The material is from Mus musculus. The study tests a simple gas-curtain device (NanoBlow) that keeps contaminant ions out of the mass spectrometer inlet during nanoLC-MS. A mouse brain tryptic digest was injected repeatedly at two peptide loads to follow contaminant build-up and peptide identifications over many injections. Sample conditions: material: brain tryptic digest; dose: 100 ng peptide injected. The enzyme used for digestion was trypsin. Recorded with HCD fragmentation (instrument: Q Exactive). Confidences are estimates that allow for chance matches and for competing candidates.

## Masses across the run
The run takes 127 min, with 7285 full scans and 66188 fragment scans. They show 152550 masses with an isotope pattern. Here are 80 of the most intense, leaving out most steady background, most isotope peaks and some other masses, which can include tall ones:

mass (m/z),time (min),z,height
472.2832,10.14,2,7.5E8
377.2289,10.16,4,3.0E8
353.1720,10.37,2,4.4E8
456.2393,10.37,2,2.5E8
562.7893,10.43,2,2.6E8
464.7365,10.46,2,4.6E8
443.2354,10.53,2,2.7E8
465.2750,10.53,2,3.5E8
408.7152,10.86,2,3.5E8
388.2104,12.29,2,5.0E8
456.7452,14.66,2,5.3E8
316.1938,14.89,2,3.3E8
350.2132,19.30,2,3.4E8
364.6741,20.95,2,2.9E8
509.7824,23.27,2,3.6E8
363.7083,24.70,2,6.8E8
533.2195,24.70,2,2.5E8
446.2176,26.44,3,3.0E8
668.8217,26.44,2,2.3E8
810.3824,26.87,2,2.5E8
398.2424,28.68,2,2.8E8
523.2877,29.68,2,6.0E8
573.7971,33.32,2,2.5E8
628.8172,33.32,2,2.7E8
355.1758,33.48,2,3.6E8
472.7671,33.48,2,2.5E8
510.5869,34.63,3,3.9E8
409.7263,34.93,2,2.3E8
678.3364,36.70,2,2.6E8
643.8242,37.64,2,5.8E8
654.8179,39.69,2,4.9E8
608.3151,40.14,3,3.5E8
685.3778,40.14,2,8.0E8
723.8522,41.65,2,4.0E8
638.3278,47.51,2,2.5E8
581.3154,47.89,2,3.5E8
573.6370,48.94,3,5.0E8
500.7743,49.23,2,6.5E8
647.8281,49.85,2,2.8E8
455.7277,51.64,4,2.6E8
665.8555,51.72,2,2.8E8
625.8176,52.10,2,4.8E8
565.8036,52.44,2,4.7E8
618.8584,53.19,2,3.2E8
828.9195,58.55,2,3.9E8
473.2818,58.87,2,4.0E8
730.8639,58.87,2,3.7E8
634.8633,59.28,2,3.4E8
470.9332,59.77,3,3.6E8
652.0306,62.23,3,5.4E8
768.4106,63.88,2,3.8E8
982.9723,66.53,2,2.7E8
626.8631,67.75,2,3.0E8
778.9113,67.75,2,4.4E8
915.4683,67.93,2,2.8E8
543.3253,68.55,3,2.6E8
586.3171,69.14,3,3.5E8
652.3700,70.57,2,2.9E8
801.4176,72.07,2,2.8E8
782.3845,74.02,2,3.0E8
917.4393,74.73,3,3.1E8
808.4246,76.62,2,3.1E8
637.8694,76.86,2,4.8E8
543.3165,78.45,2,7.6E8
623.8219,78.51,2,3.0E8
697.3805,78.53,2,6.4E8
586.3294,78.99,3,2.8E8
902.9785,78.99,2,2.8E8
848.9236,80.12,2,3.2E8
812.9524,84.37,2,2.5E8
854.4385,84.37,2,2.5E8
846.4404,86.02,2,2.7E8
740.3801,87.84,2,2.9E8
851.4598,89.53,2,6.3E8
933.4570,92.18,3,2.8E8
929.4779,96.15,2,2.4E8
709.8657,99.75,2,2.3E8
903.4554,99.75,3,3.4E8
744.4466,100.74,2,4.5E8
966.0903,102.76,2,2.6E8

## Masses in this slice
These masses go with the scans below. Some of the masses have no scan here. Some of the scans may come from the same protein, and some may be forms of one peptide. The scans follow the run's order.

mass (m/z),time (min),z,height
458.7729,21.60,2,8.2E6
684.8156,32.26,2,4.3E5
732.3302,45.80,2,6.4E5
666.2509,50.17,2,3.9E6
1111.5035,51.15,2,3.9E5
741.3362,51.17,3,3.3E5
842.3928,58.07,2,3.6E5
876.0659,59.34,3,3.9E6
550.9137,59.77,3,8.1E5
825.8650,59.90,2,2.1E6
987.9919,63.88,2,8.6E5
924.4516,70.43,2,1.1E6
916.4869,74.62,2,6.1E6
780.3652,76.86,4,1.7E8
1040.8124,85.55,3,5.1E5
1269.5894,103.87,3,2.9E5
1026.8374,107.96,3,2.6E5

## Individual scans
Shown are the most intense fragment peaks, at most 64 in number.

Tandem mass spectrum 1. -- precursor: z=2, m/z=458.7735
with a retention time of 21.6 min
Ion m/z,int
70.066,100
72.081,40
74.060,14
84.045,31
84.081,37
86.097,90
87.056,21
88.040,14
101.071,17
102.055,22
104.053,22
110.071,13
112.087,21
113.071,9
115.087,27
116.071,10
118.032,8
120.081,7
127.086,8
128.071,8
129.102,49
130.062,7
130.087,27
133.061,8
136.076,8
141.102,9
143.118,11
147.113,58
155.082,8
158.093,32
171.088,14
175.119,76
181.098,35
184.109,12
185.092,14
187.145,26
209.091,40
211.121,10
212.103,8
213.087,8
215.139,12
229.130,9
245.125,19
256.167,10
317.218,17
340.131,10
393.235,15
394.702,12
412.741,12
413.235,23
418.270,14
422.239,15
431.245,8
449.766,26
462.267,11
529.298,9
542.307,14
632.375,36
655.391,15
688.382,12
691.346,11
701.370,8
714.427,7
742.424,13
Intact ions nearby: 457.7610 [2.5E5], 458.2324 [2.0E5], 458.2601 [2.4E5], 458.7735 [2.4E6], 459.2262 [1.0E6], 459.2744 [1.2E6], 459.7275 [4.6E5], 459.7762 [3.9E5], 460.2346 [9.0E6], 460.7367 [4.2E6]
Ranked matches:
* LGNRTLSR: 0.80
* none of these: 0.20
Source protein: Solute carrier family 12 member 5 (Slc12a5, Q91V14) (or a close relative), if the peptide is right
Ions assigned:
mz,ion
74.060,immonium T
86.097,immonium L/I
87.056,immonium N
112.087,immonium R-17
143.118,a2
158.093,y1-17
175.119,y1
245.125,y2-17
449.766,parent-18(2+)
542.307,b5
655.391,b6
714.427,a7
742.424,b7

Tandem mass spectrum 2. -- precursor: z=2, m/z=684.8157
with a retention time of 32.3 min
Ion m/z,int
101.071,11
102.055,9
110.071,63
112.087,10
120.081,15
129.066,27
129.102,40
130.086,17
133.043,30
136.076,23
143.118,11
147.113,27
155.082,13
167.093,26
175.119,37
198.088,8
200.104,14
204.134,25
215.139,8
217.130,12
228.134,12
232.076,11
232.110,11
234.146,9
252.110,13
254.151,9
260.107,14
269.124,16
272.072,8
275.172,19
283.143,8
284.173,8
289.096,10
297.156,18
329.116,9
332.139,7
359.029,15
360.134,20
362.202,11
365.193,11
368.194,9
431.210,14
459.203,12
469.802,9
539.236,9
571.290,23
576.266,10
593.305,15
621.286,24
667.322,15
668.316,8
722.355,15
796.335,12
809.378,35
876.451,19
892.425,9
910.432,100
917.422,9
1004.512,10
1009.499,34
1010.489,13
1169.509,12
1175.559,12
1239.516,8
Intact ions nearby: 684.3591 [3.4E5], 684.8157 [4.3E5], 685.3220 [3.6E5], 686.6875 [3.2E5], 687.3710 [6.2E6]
Ranked matches:
* AGAC[Carbamidomethyl]VTSESTVMR: 0.99
Source protein: Protein adenylyltransferase SelO, mitochondrial (Selenoo, Q9DBC0)
Ions assigned:
mz,ion
101.071,a2
102.055,immonium E
112.087,immonium R-17
129.066,b2
133.043,immonium C(cam)
175.119,y1
200.104,b3
289.096,int. GAC[Carbamidomethyl]
332.139,a4
360.134,b4
431.210,a5
459.203,b5
576.266,y10-18(2+)
593.305,y5
722.355,y6
809.378,y7
892.425,y8-18
910.432,y8
1009.499,y9

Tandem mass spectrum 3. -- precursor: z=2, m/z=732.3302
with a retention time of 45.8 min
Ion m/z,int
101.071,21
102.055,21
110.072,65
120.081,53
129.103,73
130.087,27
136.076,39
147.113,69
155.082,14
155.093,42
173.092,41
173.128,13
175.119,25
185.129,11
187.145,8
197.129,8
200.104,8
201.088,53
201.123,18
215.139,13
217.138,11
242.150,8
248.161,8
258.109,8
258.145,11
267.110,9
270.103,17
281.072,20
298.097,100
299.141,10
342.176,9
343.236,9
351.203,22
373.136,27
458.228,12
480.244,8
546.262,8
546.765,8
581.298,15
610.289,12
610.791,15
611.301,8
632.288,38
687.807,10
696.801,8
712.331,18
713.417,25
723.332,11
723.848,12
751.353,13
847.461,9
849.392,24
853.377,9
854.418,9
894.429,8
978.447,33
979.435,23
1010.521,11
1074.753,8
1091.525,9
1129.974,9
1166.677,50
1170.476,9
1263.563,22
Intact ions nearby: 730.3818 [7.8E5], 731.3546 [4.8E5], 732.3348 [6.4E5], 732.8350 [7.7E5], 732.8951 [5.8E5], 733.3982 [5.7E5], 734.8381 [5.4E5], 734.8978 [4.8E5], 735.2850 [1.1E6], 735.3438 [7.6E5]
Ranked matches:
* AEGDIEHMTEGFK: 0.99
Source protein: Ataxin-10 (Atxn10, P28658)
Ions assigned:
mz,ion
102.055,immonium E
110.072,immonium H
120.081,immonium F
129.103,y1-18
130.087,y1-17
147.113,y1
173.092,a2
201.088,b2
258.109,b3
267.110,int. EH
351.203,y3
373.136,b4
480.244,y4
546.262,y9(2+)
546.765,y9(2+) isotope
581.298,y5
632.288,y11(2+)
687.807,y12-18(2+)
696.801,y12(2+)
712.331,y6
723.332,parent-18(2+)
849.392,y7
978.447,y8
1091.525,y9
1170.476,b11
1263.563,y11

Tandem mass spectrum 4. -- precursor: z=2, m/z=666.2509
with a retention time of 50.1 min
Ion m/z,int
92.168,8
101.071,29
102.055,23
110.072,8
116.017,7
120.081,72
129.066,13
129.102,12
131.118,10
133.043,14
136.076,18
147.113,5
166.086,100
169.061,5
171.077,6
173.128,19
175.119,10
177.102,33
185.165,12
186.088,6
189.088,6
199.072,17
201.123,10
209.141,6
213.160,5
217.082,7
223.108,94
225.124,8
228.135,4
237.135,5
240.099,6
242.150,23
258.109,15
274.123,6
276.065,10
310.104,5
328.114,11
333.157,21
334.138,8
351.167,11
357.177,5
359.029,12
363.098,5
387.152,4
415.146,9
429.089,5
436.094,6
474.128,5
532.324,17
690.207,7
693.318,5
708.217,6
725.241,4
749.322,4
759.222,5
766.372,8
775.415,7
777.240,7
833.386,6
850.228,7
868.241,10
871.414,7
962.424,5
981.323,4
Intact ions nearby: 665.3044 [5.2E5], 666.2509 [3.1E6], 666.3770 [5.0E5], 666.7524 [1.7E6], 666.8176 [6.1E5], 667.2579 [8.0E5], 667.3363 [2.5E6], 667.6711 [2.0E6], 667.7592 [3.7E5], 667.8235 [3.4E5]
Ranked matches:
* ESESC[Carbamidomethyl]DC[Carbamidomethyl]LQGF: 0.99
Source protein: Tubulin beta-2A chain (Tubb2a, Q7TMM9) (or a close relative)
Ions assigned:
mz,ion
101.071,immonium Q
102.055,a1
120.081,immonium F
133.043,immonium C(cam)
166.086,y1
186.088,int. QG
189.088,a2
199.072,b2-18
217.082,b2
223.108,y2
242.150,int. LQ
274.123,int. C[Carbamidomethyl]L
276.065,int. C[Carbamidomethyl]D
328.114,b3-18
333.157,y3-18
334.138,y3-17
351.167,y3
363.098,int. SC[Carbamidomethyl]D
415.146,b4-18
436.094,int. C[Carbamidomethyl]DC[Carbamidomethyl]
690.207,b6-18
708.217,b6
850.228,b7-18
868.241,b7
981.323,b8

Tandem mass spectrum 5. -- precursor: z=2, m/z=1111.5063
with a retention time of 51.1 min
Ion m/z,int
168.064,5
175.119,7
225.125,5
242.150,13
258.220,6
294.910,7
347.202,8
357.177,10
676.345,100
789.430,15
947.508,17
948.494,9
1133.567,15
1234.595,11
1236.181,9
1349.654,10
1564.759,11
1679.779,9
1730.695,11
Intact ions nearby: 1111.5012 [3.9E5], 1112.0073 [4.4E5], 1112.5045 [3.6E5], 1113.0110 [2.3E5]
Ranked matches:
* LQDDADTDNTGESALPTMTAR: 0.99
Source protein: A-type voltage-gated potassium channel KCND2 (Kcnd2, Q9Z0V2)
Ions assigned:
mz,ion
175.119,y1
225.125,b2-17
242.150,b2
347.202,y3
357.177,b3
676.345,y6
789.430,y7
947.508,y9
1133.567,y11
1234.595,y12
1679.779,y16

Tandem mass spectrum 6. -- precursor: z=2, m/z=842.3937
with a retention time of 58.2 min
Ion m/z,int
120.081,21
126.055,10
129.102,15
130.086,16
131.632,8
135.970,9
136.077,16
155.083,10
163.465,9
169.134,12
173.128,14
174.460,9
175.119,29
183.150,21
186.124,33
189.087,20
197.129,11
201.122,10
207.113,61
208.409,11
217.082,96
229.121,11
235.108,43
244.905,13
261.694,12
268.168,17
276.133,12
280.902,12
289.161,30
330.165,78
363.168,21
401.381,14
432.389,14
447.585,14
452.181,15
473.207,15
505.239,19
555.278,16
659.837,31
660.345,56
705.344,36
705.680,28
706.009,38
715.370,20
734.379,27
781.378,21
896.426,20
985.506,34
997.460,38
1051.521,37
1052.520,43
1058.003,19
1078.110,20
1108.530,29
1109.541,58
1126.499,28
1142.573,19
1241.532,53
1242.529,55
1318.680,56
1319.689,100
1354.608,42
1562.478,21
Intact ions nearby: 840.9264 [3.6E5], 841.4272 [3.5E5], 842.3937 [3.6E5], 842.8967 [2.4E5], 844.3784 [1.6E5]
Ranked matches:
* SEILDETDLYTDNR: 0.99
Source protein: Metal transporter CNNM1 (Cnnm1, Q0GA42) (or a close relative)
Ions assigned:
mz,ion
136.077,immonium Y
175.119,y1
189.087,a2
217.082,b2
289.161,y2
330.165,b3
505.239,y4
781.378,y6
896.426,y7
997.460,y8
1126.499,y9
1241.532,y10
1242.529,y10 isotope
1354.608,y11
Likely co-fragmented peptide: SFQPLGPGYGISQSSR (2+, m/z 840.93): b2 235.108, b3 363.168, y7 734.379, y10 1051.521, y13 1318.680

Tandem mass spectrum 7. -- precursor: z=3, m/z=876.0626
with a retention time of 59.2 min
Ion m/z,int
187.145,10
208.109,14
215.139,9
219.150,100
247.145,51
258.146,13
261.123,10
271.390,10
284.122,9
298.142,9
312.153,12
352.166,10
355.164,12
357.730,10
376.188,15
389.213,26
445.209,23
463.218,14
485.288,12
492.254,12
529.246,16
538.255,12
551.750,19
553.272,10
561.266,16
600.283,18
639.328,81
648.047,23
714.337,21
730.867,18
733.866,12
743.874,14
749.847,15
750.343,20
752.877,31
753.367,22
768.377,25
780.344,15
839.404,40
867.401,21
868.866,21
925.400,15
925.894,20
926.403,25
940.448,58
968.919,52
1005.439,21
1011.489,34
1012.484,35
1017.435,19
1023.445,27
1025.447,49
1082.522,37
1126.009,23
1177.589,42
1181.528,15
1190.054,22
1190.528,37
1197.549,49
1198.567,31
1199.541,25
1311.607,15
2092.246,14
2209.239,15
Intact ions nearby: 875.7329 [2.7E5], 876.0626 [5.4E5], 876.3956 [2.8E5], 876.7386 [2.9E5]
Ranked matches:
* FVESILSNN[Deamidated]TTDDHC[Carbamidomethyl]QEFVNQK: 0.30
* FVESILSNNTTDDHC[Carbamidomethyl]Q[Deamidated]EFVNQK: 0.20
* FVESILSNNTTDDHC[Carbamidomethyl]QEFVNQK picked at isotope +1: 0.15
* none of these: 0.35
Source protein: E3 ubiquitin-protein ligase HUWE1 (Huwe1, Q7TMY8), if the peptide is right
Ions assigned under the best match:
mz,ion
219.150,a2
247.145,b2
258.146,y2-17
376.188,b3
389.213,y3
445.209,b4-18
463.218,b4
868.866,y14(2+)
925.894,y15(2+)
926.403,y15(2+) isotope
1017.435,y17-17(2+)
1126.009,y19(2+)
1181.528,y20-18(2+)
1190.528,y20(2+)

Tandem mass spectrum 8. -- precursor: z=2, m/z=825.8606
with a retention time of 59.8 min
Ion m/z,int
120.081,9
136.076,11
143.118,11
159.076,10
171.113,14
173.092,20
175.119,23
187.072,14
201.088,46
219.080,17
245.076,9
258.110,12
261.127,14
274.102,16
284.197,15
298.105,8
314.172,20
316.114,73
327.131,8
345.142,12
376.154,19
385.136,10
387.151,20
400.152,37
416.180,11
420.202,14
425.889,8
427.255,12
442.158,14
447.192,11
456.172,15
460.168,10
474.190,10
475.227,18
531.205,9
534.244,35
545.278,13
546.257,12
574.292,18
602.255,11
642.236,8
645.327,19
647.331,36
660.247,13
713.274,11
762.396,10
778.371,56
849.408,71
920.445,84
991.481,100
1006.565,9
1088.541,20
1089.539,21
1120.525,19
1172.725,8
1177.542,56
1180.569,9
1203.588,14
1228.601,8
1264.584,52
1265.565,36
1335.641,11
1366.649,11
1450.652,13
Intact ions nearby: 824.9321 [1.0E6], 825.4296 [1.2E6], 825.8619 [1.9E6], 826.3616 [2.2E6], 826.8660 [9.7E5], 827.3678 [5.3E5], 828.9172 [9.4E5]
Ranked matches:
* AEDASGEAAAMLNNMR: 0.90
Source protein: Solute carrier family 12 member 5 (Slc12a5, Q91V14)
Ions assigned:
mz,ion
159.076,int. AS
173.092,a2
175.119,y1
187.072,int. DA
201.088,b2
245.076,int. ED
258.110,int. GEA
274.102,int. DAS
298.105,b3-18
316.114,b3
345.142,int. ASGE
387.151,b4
420.202,y3
456.172,b5-18
531.205,b6
534.244,y4
642.236,b7-18
647.331,y5
660.247,b7
713.274,b8-18
778.371,y6
849.408,y7
920.445,y8
991.481,y9
1120.525,y10
1177.542,y11
1264.584,y12
1450.652,y14

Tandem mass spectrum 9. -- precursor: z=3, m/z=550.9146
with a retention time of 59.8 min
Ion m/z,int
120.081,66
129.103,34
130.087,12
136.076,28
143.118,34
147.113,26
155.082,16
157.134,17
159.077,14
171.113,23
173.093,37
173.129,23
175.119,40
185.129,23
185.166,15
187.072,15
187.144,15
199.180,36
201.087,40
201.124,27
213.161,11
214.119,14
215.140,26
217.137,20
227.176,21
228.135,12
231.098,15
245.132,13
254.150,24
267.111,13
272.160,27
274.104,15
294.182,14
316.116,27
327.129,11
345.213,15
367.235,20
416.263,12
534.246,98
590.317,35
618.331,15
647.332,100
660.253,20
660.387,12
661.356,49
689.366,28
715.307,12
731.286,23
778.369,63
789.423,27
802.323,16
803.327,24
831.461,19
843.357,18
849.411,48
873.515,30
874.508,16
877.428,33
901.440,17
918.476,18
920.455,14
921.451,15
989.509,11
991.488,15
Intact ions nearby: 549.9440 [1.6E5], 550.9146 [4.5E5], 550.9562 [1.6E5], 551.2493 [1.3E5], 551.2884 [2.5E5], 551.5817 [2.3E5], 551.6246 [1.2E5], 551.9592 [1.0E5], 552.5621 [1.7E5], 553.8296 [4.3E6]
Same neutral mass as scan 8, in a different charge state and at about the same time. The peaks in common include scan 8's b7, y1, y4, y5, y6, y7, y8 and y9.
Ranked matches:
* AEDASGEAAAMLNNMR: 0.99
Source protein: Solute carrier family 12 member 5 (Slc12a5, Q91V14)
Ions assigned:
mz,ion
173.093,a2
175.119,y1
201.087,b2
214.119,int. AAA
274.104,int. DAS
316.116,b3
534.246,y4
647.332,y5
660.253,b7
731.286,b8
778.369,y6
802.323,b9
849.411,y7
920.455,y8
921.451,y8 isotope
991.488,y9

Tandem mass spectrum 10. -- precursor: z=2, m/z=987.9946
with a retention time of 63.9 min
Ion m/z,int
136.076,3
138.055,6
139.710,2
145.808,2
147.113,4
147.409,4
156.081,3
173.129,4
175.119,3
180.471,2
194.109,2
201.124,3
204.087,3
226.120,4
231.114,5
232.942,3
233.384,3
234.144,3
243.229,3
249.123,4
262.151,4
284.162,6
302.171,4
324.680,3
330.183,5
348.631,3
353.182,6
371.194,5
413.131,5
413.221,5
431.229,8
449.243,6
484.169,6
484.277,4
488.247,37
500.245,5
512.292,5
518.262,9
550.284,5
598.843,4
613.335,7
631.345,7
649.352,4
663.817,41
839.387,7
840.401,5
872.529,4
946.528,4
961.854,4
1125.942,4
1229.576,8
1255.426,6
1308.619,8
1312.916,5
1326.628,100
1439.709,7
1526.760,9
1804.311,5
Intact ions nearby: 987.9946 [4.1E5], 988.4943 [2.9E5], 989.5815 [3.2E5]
Ranked matches:
* FTVTSLPPAASAASADPESR: 0.90
Source protein: Solute carrier family 12 member 5 (Slc12a5, Q91V14)
Ions assigned:
mz,ion
173.129,int. TV-28
175.119,y1
201.124,int. TV
231.114,b2-18
249.123,b2
262.151,y2
284.162,int. TVT-18
302.171,int. TVT
330.183,b3-18
431.229,b4-18
449.243,b4
488.247,y4
518.262,b5-18
631.345,b6-18
649.352,b6
663.817,y14(2+)
1229.576,y13
1308.619,y14-18
1326.628,y14
1439.709,y15

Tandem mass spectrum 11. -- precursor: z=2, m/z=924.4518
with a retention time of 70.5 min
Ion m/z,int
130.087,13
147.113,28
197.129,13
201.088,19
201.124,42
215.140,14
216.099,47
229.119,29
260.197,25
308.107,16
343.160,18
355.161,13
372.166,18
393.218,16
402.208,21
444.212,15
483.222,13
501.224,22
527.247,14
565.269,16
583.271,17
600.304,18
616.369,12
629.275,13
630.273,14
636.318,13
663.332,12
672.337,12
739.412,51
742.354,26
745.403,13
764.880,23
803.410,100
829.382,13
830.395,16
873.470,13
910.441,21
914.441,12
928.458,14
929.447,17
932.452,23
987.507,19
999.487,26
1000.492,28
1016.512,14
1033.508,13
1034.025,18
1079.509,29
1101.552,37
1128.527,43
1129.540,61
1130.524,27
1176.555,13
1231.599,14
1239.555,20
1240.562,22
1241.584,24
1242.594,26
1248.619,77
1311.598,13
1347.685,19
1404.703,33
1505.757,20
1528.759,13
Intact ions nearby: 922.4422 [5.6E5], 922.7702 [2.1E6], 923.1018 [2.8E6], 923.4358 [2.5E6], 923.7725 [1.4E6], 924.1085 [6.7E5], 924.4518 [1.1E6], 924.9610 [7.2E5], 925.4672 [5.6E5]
Ranked matches:
* DLNTGVFNNQENEILK: 0.90
Source protein: Potassium/sodium hyperpolarization-activated cyclic nucleotide-gated channel 1 (Hcn1, O88704)
Ions assigned:
mz,ion
130.087,y1-17
147.113,y1
201.124,a2
229.119,b2
260.197,y2
343.160,b3
444.212,b4
483.222,b5-18
501.224,b5
583.271,b6-17
600.304,b6
616.369,y5
745.403,y6
873.470,y7
987.507,y8
1101.552,y9
1231.599,y10-17
1248.619,y10
1347.685,y11
1404.703,y12
1505.757,y13

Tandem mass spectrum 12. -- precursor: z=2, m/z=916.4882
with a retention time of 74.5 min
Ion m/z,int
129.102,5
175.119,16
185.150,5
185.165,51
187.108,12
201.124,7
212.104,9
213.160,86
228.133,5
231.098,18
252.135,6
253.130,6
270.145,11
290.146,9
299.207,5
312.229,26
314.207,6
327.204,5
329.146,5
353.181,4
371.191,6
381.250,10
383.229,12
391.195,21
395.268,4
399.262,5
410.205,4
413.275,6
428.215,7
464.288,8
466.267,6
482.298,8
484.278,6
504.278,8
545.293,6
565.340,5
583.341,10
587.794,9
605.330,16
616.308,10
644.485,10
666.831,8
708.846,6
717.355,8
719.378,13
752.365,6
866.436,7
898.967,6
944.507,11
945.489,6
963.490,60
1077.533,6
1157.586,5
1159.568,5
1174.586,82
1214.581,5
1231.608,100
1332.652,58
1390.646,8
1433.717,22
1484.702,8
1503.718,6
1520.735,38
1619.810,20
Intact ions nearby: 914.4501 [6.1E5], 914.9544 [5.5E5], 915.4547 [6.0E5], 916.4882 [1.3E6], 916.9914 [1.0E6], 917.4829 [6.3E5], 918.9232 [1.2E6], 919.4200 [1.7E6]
Ranked matches:
* VIVSTTGPNPFNTLTDR: 0.99
Source protein: Alpha-adducin (Add1, Q9QYC0)
Ions assigned:
mz,ion
175.119,y1
185.165,a2
187.108,int. VS
212.104,int. PN
213.160,b2
290.146,y2
312.229,b3
381.250,b4-18
391.195,y3
399.262,b4
482.298,b5-18
504.278,y4
583.341,b6-18
587.794,y10(2+)
605.330,y5
616.308,y11(2+)
666.831,y12(2+)
708.846,y13-17(2+)
717.355,y13(2+)
752.365,y14-17(2+)
866.436,y7
945.489,y8-18
963.490,y8
1077.533,y9
1174.586,y10
1214.581,y11-17
1231.608,y11
1332.652,y12
1503.718,y14-17
1520.735,y14
1619.810,y15

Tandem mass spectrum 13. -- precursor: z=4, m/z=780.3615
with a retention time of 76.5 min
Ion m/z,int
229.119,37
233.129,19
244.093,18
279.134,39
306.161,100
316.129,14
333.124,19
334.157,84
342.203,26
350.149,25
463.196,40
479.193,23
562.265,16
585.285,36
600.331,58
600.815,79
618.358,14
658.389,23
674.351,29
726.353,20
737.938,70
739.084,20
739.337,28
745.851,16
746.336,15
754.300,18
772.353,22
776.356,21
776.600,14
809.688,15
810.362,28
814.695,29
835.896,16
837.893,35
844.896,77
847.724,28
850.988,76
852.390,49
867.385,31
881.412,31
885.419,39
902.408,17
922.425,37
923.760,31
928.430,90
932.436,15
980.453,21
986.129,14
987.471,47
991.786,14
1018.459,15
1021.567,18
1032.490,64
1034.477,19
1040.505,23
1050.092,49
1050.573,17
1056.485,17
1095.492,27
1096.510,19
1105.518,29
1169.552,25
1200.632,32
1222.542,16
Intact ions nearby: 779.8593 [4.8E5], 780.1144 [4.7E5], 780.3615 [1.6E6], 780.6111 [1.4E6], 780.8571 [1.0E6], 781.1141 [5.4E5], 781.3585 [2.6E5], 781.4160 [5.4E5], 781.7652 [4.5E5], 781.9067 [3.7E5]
Ranked matches:
* FWEVISDEH[Oxidation]GIDPTGSYHGDSDLQLER: 0.35
* none of these: 0.65
Source protein: Tubulin beta-2A chain (Tubb2a, Q7TMM9) (or a close relative), if the peptide is right
Ions assigned:
mz,ion
306.161,a2
334.157,b2
342.203,int. EVI
463.196,b3
562.265,b4
585.285,y10(2+)
658.389,y5
837.893,y15(2+)
980.453,y18(2+)
1032.490,y9
1169.552,y10
1222.542,y22(2+)

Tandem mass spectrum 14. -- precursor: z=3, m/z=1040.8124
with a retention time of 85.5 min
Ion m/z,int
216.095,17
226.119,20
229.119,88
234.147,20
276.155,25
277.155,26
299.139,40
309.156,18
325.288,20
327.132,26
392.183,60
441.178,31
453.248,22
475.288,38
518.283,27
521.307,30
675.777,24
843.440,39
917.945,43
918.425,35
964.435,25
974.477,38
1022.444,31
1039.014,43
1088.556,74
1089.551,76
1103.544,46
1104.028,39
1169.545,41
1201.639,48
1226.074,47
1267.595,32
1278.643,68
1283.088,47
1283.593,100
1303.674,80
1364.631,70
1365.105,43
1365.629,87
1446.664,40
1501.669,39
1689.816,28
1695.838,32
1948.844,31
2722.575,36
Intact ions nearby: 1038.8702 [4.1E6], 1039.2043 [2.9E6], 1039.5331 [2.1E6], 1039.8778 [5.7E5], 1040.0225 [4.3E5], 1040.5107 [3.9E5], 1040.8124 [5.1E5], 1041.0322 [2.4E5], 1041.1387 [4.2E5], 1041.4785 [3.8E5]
Ranked matches:
* DIYYN[Deamidated]NMEEIC[Carbamidomethyl]GGEKPYLSPDILEEK: 0.50
* DIYYNNMEEIC[Carbamidomethyl]GGEKPYLSPDILEEK picked at isotope +1: 0.30
* none of these: 0.20
The 1 Da shift has two readings: isotope or deamidation.
Source protein: Atlastin-3 (Atl3, Q91YH5), if the peptide is right
Ions assigned under the best match:
mz,ion
229.119,b2
276.155,y2
392.183,b3
518.283,y4
843.440,y7
917.945,y16(2+)
974.477,y17(2+)
1039.014,y18(2+)
1103.544,y19(2+)
1226.074,y21(2+)
1283.593,y22(2+)
1303.674,y11
1365.105,y23(2+)
1446.664,y24(2+)

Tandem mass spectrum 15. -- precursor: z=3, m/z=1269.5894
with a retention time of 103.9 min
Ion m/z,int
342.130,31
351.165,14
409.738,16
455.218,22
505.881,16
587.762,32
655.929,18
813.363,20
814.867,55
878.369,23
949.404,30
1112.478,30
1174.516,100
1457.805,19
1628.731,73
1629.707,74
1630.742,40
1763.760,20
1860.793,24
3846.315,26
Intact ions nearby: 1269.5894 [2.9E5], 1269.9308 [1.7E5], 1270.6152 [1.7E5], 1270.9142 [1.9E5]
Ranked matches:
* YFLAELLSEPNQTENDALEPEDLPQAAEQDEMR picked at isotope +1: 0.35
* YFLAELLSEPNQTEN[Deamidated]DALEPEDLPQAAEQDEMR: 0.10
* YFLAELLSEPN[Deamidated]QTENDALEPEDLPQAAEQDEMR: 0.10
* none of these: 0.45
The 1 Da shift has two readings: isotope or deamidation.
Source protein: Somatostatin (Sst, P60041), if the peptide is right
Ions assigned under the best match:
mz,ion
342.130,int. PED
587.762,y10(2+)
814.867,y14(2+)
878.369,y7
949.404,y8
1174.516,y10
1628.731,y14

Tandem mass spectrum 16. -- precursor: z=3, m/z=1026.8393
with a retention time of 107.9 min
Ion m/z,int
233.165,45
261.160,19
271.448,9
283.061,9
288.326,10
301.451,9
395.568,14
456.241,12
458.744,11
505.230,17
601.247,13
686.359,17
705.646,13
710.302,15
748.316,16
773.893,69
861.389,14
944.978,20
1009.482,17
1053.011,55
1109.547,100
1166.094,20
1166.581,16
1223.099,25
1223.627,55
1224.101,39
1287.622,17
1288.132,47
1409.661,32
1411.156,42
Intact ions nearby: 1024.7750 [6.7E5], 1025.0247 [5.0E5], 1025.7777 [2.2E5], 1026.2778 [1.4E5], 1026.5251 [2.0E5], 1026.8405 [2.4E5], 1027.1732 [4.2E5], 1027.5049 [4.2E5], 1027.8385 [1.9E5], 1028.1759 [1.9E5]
Ranked matches:
* IFDEENILSELNDPLREEIVNFNC[Carbamidomethyl]R: 0.90
Source protein: Potassium/sodium hyperpolarization-activated cyclic nucleotide-gated channel 1 (Hcn1, O88704)
Ions assigned:
mz,ion
233.165,a2
261.160,b2
456.241,int. EIVN
505.230,b4
710.302,y5
748.316,b6
773.893,y12(2+)
861.389,b7
944.978,y15(2+)
1009.482,y16(2+)
1053.011,y17(2+)
1109.547,y18(2+)
1166.094,y19(2+)
1223.099,y20(2+)
1287.622,y21(2+)
1288.132,y21(2+) isotope
1409.661,y23(2+)

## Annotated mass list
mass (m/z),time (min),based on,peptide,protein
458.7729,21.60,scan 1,LGNRTLSR (uncertain),"Slc12a5 (or a close relative), if the peptide is right"
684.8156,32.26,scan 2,AGAC[Carbamidomethyl]VTSESTVMR,Selenoo
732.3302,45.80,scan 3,AEGDIEHMTEGFK,Atxn10
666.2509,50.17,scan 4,ESESC[Carbamidomethyl]DC[Carbamidomethyl]LQGF,Tubb2a (or a close relative)
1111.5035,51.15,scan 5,LQDDADTDNTGESALPTMTAR,Kcnd2
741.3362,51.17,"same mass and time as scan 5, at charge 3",LQDDADTDNTGESALPTMTAR,Kcnd2
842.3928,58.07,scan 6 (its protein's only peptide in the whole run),SEILDETDLYTDNR,Cnnm1 (or a close relative) (rests on one peptide)
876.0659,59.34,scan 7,FVESILSNN[Deamidated]TTDDHC[Carbamidomethyl]QEFVNQK (only a guess),"Huwe1, if the peptide is right"
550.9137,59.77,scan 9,AEDASGEAAAMLNNMR,Slc12a5
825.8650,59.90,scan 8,AEDASGEAAAMLNNMR,Slc12a5
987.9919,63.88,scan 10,FTVTSLPPAASAASADPESR,Slc12a5
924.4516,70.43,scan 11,DLNTGVFNNQENEILK,Hcn1
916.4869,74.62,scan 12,VIVSTTGPNPFNTLTDR,Add1
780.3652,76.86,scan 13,FWEVISDEH[Oxidation]GIDPTGSYHGDSDLQLER (only a guess),"Tubb2a (or a close relative), if the peptide is right"
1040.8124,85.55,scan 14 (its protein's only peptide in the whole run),DIYYN[Deamidated]NMEEIC[Carbamidomethyl]GGEKPYLSPDILEEK (uncertain),"Atl3, if the peptide is right (rests on one peptide)"
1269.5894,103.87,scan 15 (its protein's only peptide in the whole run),YFLAELLSEPNQTENDALEPEDLPQAAEQDEMR picked at isotope +1 (only a guess),"Sst, if the peptide is right (rests on one peptide)"
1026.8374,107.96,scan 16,IFDEENILSELNDPLREEIVNFNC[Carbamidomethyl]R,Hcn1

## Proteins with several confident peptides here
- Scans 8, 9 and 10: 2 peptides of Solute carrier family 12 member 5 (Slc12a5, Q91V14). These scans cover residues 5-24 and 239-254 of its 1138 residues. Scan 1 may belong here too.
- Scans 11 and 16: 2 peptides of Potassium/sodium hyperpolarization-activated cyclic nucleotide-gated channel 1 (Hcn1, O88704). These scans cover residues 432-456 and 597-612 of its 910 residues.